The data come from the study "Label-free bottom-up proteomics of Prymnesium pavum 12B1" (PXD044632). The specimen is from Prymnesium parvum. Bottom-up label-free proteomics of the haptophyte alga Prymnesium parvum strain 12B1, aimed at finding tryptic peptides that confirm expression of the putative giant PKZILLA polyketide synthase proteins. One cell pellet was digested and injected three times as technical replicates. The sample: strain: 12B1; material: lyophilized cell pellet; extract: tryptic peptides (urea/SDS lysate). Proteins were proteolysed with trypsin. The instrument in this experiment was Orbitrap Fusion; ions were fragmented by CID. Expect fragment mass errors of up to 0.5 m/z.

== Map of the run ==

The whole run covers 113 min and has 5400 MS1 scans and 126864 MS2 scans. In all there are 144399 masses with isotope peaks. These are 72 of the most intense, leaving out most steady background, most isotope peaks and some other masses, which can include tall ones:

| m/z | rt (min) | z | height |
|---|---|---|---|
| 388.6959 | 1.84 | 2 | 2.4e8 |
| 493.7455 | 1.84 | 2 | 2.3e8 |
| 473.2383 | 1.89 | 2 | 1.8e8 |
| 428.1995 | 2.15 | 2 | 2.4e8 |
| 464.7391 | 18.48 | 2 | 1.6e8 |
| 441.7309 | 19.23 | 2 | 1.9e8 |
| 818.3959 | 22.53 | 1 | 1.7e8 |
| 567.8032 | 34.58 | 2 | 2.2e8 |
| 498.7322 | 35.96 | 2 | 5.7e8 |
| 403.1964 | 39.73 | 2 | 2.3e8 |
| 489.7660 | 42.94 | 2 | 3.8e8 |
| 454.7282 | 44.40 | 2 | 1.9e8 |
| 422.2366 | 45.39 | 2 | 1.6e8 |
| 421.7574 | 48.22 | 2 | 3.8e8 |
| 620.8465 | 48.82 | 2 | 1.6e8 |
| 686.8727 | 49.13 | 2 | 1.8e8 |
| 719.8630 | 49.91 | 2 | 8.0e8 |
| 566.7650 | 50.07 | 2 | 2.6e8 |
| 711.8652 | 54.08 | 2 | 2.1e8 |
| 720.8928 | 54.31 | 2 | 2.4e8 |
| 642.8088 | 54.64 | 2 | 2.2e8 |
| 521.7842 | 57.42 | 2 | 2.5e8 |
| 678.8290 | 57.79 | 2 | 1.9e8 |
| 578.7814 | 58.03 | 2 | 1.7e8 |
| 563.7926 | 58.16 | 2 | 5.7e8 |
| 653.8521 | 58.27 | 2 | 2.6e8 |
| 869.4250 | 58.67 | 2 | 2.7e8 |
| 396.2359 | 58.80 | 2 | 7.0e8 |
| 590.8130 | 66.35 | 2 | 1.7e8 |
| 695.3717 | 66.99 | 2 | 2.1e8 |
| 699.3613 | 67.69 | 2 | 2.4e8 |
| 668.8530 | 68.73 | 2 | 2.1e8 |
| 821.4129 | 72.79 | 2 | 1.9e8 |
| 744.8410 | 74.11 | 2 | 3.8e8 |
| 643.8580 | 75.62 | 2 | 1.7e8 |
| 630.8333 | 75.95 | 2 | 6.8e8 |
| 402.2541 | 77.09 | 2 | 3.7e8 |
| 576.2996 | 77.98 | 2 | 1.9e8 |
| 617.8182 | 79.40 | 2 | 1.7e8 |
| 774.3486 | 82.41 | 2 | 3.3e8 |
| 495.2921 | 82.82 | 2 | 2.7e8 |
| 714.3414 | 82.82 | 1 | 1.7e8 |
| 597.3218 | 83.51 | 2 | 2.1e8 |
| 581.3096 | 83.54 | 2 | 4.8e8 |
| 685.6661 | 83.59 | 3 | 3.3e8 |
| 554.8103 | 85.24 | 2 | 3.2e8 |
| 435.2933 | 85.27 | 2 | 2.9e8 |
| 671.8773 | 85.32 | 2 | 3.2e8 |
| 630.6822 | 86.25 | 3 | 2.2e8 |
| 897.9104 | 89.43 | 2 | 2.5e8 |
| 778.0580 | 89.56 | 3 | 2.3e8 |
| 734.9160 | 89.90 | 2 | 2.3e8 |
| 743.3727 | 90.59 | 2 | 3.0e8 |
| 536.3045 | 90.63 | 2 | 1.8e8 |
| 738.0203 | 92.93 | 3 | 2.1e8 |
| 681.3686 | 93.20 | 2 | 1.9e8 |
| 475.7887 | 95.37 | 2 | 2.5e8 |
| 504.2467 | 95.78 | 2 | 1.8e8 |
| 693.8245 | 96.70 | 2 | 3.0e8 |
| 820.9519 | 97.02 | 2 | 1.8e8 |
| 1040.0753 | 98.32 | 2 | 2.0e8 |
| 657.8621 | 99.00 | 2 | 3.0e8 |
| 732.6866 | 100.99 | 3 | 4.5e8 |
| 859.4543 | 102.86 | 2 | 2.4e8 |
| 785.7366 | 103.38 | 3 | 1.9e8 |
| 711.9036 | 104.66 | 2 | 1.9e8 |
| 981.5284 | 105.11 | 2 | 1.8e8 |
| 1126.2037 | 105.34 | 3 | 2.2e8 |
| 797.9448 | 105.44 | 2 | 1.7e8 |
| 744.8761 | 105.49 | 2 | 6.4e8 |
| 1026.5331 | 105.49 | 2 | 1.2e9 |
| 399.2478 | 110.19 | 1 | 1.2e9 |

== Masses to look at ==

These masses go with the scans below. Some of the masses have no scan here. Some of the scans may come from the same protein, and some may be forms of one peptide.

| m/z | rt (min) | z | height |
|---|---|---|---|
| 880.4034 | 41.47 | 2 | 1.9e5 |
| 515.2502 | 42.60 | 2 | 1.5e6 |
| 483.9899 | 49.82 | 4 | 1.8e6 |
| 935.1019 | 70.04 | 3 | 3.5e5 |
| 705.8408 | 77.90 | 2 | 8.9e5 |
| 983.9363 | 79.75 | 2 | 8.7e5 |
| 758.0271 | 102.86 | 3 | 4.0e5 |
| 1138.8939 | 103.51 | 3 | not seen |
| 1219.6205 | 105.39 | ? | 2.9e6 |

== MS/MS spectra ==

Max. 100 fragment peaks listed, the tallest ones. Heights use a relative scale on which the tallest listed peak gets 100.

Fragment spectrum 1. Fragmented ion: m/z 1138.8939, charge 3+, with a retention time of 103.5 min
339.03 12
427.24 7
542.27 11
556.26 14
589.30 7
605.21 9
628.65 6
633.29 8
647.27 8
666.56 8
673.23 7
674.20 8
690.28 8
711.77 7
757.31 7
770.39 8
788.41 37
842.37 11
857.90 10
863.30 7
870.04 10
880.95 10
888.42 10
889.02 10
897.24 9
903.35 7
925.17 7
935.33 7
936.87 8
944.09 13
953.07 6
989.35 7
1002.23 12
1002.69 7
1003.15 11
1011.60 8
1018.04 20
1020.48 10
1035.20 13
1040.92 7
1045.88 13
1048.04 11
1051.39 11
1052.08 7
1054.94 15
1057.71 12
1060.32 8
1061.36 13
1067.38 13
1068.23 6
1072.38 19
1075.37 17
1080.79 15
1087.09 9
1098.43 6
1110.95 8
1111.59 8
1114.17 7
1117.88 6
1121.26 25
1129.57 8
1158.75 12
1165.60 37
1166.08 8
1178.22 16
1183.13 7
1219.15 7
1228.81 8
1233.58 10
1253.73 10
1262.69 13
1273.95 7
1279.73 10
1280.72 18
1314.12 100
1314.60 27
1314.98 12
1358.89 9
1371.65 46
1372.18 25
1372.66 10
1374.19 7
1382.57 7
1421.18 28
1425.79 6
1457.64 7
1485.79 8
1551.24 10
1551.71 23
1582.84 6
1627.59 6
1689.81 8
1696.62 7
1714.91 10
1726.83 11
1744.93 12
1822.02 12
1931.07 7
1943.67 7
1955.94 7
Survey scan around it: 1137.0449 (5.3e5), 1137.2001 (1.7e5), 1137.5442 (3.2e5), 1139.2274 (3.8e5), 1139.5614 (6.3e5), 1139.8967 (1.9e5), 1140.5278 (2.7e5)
What each peak is:
690.28  y6
1696.62  y16
897.24  y17++
1018.04  y19++
1165.60  y22++
1314.12  y25++
1371.65  y26++
1421.18  y27++
1485.79  y28++
1551.71  y29++
1072.38  y30+++
788.41  b7
427.24  b4-H2O
556.26  b5-H2O
770.39  b7-H2O
1253.73  a12
888.42  y8 or b17++
1067.38  y20++ or b10-H2O
Best match: EALMEVDPSIPVVLQPGNHDIGQSPTAEDVTR
How sure: 0.90
Lower-ranked matches: none

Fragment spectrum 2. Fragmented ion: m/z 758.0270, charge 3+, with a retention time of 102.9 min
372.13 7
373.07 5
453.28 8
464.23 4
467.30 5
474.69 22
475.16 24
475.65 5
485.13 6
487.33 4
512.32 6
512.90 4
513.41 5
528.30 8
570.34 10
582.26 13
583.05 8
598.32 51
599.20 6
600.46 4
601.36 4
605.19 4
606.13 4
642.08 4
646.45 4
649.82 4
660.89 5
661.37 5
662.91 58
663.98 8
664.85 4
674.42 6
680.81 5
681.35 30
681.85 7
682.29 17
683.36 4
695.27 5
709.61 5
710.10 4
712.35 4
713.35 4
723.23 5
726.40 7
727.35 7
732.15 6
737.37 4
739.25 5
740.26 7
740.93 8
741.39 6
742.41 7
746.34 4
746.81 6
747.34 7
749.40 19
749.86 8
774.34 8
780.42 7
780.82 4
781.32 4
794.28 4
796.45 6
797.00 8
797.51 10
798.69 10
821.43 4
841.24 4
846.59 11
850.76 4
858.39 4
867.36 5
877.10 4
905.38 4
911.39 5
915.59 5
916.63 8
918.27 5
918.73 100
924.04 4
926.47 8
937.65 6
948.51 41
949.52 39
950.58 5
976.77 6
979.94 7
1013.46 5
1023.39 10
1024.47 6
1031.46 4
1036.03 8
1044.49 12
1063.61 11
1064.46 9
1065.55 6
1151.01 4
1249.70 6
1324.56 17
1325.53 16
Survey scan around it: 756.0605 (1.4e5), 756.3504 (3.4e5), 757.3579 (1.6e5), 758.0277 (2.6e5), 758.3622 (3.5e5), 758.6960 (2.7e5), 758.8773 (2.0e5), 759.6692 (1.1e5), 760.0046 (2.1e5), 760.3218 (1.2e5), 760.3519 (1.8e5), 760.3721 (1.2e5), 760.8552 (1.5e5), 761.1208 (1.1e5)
What each peak is:
453.28  y3
582.26  y4
681.35  y5
780.42  y6
948.51  y8
474.69  y8++
1063.61  y9
774.34  y13++
1044.49  y18++
372.13  b4
528.30  b5
726.40  b7
1023.39  b10
1324.56  b12
662.91  b12++
746.81  b14++
1024.47  b10 isotope
1325.53  b12 isotope
Best match: NAEGRPTPAEWDPAVVEMFR
How sure: 0.99
Lower-ranked matches: none

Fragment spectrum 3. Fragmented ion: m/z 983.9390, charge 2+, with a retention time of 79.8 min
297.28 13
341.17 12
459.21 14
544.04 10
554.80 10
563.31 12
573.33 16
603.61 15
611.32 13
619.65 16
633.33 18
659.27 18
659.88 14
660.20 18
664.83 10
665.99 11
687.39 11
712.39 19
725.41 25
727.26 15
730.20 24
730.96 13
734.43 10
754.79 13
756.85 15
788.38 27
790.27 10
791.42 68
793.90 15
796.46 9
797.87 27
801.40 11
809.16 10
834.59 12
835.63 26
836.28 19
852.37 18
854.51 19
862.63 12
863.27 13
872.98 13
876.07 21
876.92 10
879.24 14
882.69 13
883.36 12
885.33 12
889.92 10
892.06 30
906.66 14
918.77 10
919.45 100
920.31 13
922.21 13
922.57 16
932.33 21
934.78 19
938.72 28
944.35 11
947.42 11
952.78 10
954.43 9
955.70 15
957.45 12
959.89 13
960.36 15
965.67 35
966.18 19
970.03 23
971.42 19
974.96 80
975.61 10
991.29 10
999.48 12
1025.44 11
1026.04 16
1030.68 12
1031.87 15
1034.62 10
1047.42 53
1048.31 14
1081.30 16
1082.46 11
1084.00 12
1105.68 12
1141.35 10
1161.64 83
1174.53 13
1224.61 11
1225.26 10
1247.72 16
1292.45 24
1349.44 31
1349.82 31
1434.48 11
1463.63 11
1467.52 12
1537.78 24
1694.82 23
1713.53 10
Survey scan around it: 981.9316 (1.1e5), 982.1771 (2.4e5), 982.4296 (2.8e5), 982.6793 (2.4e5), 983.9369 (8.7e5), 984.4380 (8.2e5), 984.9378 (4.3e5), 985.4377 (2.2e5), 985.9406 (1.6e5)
What each peak is:
633.33  y5
734.43  y6
791.42  y7
862.63  y8
919.45  y9
1047.42  y11
1161.64  y12
1292.45  y13
1349.44  y14
1537.78  y16
797.87  y17++
892.06  y19++
1463.63  y15-NH3
788.38  b9-H2O
960.36  b11-NH3
459.21  a6
974.96  precursor-H2O++
Best match: LAGMGGMGMNGAGAGTSELER
How sure: 0.99
Lower-ranked matches: none

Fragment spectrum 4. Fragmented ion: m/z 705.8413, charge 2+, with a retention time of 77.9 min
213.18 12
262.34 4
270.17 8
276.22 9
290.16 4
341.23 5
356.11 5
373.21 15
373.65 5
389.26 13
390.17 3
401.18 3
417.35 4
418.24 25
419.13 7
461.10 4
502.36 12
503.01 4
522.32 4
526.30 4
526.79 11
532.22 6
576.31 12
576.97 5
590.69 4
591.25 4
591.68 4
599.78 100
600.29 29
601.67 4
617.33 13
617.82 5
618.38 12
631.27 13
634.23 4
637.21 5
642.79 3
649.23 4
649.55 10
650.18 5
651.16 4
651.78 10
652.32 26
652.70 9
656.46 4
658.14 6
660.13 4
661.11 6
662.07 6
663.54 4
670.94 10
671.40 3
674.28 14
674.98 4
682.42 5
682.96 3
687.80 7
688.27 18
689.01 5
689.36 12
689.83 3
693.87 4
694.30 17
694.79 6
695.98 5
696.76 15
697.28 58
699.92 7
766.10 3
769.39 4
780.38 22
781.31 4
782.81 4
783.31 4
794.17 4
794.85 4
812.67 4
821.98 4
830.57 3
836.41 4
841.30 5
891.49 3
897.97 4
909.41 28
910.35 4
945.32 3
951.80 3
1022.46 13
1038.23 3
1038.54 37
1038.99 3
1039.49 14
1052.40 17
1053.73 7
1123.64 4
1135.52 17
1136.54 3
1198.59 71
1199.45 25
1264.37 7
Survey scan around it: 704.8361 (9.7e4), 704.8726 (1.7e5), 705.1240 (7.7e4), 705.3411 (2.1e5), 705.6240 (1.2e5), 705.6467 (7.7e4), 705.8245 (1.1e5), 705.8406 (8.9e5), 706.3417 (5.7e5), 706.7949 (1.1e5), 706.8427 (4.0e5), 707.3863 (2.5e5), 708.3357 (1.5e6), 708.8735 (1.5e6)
What each peak is:
276.22  y2
389.26  y3
502.36  y4
617.33  y5
780.38  y6
1038.54  y8
1198.59  y9
599.78  y9++
649.55  y10++
213.18  b2
373.21  b3
631.27  b5
1022.46  b8
1135.52  b9
909.41  b7 or y7
697.28  precursor-H2O++
390.17  y3 isotope
781.31  y6 isotope
1136.54  b9 isotope
1199.45  y9 isotope
Best match: LVC[+57.0215]EEYDLIEK
How sure: 0.99
Lower-ranked matches: none

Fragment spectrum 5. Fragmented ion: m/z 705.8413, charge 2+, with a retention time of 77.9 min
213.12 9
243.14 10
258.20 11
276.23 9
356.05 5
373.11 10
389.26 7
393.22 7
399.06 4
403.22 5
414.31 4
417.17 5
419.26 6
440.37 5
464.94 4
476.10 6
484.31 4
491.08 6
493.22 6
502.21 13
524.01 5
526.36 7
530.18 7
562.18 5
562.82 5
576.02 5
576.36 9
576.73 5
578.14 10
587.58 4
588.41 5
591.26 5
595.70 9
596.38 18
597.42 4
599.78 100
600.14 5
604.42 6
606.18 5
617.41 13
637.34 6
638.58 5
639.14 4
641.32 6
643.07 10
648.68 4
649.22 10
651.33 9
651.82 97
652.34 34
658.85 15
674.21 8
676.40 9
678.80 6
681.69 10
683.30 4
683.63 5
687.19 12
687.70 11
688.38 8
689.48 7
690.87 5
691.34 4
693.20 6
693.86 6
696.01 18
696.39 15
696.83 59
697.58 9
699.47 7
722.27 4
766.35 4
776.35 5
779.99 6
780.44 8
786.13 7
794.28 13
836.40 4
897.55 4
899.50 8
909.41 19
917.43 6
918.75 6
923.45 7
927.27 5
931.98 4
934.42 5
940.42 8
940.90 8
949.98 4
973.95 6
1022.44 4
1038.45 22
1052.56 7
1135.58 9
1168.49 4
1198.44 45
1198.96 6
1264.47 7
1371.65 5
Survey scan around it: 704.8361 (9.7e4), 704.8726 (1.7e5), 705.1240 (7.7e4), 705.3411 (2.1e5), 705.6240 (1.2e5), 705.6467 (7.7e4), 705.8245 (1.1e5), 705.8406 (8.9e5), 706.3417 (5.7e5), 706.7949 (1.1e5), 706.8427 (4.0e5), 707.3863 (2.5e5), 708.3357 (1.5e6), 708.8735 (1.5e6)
The same precursor as scan 4 and at about the same time. Shared peaks include that scan's y2, y3, y5, y6, y8, y9, y9++ and y10++.
What each peak is:
276.23  y2
389.26  y3
617.41  y5
780.44  y6
909.41  y7
1038.45  y8
1198.44  y9
599.78  y9++
649.22  y10++
213.12  b2
373.11  b3
794.28  b6
1022.44  b8
1135.58  b9
1264.47  b10
258.20  y2-H2O
776.35  b6-H2O
766.35  a6
502.21  b4 or y4
696.83  precursor-H2O++
Best match: LVC[+57.0215]EEYDLIEK
How sure: 0.99
Lower-ranked matches: none

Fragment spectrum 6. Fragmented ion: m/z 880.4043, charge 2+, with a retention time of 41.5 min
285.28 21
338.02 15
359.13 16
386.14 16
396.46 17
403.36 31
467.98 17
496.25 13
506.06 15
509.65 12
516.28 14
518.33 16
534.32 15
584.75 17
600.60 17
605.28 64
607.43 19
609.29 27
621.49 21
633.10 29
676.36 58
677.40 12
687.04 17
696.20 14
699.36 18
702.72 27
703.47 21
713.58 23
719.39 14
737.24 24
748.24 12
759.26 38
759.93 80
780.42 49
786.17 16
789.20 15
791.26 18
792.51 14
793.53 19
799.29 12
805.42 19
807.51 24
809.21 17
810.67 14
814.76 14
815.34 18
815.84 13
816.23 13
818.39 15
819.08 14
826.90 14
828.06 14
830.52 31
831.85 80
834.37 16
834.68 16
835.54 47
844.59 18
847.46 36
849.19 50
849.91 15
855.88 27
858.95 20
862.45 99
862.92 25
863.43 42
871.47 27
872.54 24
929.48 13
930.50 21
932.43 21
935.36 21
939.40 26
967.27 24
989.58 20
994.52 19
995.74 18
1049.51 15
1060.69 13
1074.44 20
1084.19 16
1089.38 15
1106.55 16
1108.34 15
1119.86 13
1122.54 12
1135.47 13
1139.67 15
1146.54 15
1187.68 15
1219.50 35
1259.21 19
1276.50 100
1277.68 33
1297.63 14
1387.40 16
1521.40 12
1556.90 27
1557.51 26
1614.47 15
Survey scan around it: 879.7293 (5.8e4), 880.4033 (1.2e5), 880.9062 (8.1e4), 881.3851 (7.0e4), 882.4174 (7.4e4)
What each peak is:
518.33  y5
605.28  y6
676.36  y7
805.42  y8
1219.50  y12
1276.50  y13
759.26  y15++
403.36  y4 or y8++
871.47  precursor-H2O++
677.40  y7 isotope
1277.68  y13 isotope
Best match: ELLQGNGDQEASDAQGK
How sure: 0.99
Lower-ranked matches: none

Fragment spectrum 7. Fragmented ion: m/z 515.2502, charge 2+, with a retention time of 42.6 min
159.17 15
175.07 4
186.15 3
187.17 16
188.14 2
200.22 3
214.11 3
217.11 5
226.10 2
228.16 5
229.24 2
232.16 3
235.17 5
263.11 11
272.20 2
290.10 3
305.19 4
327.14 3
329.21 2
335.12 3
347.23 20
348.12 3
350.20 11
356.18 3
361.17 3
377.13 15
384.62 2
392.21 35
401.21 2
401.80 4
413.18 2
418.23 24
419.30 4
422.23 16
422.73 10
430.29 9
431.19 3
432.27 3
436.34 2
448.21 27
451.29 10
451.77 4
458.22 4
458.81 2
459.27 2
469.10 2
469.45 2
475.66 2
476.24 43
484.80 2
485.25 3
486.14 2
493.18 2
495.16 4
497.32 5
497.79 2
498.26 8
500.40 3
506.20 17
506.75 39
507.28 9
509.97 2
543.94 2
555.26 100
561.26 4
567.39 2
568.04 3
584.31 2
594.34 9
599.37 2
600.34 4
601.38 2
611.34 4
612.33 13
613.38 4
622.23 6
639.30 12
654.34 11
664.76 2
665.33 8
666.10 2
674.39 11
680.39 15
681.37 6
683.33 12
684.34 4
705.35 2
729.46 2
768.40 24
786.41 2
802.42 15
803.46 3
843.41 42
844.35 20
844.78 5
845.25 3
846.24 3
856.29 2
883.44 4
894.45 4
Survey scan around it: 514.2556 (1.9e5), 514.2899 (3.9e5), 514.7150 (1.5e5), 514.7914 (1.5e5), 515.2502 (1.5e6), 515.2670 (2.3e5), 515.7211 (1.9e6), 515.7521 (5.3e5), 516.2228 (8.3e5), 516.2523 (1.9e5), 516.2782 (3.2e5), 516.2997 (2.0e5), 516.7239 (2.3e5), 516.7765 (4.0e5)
What each peak is:
175.07  y1
290.10  y2
347.23  y3
418.23  y4
680.39  y6
843.41  y7
422.23  y7++
187.17  b2
350.20  b3
612.33  b5
683.33  b6
272.20  y2-H2O
329.21  y3-H2O
495.16  b4-H2O
594.34  b5-H2O
665.33  b6-H2O
159.17  a2
485.25  a4
506.75  precursor-H2O++
419.30  y4 isotope
613.38  b5 isotope
681.37  y6 isotope
684.34  b6 isotope
844.35  y7 isotope
Best match: SVYYVAGDR
How sure: 0.99
Lower-ranked matches: none

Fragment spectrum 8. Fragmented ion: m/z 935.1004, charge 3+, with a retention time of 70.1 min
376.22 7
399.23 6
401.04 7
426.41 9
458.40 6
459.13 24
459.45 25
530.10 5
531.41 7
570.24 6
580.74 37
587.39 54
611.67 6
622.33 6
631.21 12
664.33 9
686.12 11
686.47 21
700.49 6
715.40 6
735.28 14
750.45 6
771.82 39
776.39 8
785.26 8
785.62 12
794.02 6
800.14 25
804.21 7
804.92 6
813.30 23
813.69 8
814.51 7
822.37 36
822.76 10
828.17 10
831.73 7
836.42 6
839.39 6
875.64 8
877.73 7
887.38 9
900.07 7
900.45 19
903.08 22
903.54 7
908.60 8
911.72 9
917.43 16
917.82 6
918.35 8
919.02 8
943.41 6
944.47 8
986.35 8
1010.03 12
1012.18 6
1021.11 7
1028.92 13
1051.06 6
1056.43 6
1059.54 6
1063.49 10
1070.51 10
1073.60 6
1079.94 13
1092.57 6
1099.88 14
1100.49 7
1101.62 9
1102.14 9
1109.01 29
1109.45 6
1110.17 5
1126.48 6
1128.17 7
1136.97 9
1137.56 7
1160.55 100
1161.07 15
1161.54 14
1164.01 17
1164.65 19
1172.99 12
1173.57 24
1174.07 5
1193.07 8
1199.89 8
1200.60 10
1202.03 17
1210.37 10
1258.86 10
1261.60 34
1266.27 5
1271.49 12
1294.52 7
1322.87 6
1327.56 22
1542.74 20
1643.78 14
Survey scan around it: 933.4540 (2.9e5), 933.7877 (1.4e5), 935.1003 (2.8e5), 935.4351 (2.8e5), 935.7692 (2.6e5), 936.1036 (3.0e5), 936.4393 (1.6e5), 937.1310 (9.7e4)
What each peak is:
459.45  y5
587.39  y7
686.47  y8
785.62  y9
900.45  y10
1063.49  y11
1160.55  y12
580.74  y12++
1261.60  y13
1079.94  y23++
1202.03  y26++
1258.86  y27++
911.72  y29+++
458.40  b5
1327.56  b14
664.33  b14++
1542.74  b17
771.82  b17++
1643.78  b18
822.37  b18++
1010.03  b21++
1059.54  b22++
1109.01  b23++
1137.56  b24++
1172.99  b25++
813.69  b18-H2O++
1200.60  a13
Best match: ASEIGSTGEGDHSVSGATPYDVVGAPGSAK
How sure: 0.99
Lower-ranked matches: none

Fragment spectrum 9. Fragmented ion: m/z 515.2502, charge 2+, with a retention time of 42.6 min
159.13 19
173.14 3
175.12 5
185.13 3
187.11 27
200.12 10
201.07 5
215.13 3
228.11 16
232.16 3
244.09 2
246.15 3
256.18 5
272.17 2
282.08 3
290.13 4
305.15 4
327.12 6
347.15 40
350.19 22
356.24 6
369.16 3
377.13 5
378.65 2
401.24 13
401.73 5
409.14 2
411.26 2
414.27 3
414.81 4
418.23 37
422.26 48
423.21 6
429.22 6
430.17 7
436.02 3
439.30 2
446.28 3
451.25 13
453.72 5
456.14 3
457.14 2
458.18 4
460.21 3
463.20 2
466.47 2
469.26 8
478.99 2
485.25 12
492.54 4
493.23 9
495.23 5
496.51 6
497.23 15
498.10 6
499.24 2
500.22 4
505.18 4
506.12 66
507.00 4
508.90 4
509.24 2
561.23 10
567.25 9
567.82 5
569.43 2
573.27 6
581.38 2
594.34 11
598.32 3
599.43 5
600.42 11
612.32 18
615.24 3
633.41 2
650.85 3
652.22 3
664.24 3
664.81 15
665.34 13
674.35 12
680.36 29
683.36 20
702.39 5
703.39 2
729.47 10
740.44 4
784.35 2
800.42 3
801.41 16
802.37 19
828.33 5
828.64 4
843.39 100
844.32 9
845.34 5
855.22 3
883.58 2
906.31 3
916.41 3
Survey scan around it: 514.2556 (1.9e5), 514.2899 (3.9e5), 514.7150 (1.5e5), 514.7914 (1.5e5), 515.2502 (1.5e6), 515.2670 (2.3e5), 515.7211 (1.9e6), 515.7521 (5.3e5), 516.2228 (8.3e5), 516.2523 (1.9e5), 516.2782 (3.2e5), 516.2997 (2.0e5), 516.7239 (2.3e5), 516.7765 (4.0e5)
The same precursor as scan 7 and at about the same time. The peaks in common include that scan's b6, y1, y2, y3, y4, y6, y7 and y7++.
What each peak is:
175.12  y1
290.13  y2
347.15  y3
418.23  y4
680.36  y6
843.39  y7
422.26  y7++
187.11  b2
350.19  b3
612.32  b5
683.36  b6
740.44  b7
272.17  y2-H2O
401.24  y4-NH3
500.22  y5-NH3
495.23  b4-H2O
594.34  b5-H2O
665.34  b6-H2O
159.13  a2
485.25  a4
506.12  precursor-H2O++
844.32  y7 isotope
Best match: SVYYVAGDR
How sure: 0.99
Lower-ranked matches: none

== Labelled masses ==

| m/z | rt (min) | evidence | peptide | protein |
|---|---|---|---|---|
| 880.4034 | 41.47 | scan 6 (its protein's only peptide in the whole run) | ELLQGNGDQEASDAQGK | PDZ domain-containing protein (A0AB34IUG2) (rests on one peptide) |
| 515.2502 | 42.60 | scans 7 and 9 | SVYYVAGDR | Phospholipid/glycerol acyltransferase domain-containing protein (A0AB34KBW4) |
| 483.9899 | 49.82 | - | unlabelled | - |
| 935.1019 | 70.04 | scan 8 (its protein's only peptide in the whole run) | ASEIGSTGEGDHSVSGATPYDVVGAPGSAK | Transmembrane protein (A0AB34K2F0) (rests on one peptide) |
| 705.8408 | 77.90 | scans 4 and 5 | LVC[+57.0215]EEYDLIEK | Phospholipid/glycerol acyltransferase domain-containing protein (A0AB34KBW4) |
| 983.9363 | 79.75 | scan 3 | LAGMGGMGMNGAGAGTSELER | STI1 domain-containing protein (A0AB34JSD3) |
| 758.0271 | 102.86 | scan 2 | NAEGRPTPAEWDPAVVEMFR | Phospholipid/glycerol acyltransferase domain-containing protein (A0AB34KBW4) |
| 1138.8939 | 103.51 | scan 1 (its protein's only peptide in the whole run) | EALMEVDPSIPVVLQPGNHDIGQSPTAEDVTR | Calcineurin-like phosphoesterase domain-containing protein (A0AB34J5J5) (rests on one peptide) |
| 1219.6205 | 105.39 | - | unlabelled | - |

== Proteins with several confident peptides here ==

- Scans 2, 4, 5, 7 and 9: 3 peptides of Phospholipid/glycerol acyltransferase domain-containing protein (AB1Y20_001683, A0AB34KBW4). These scans cover residues 233-241, 312-331 and 409-419 of its 444 residues.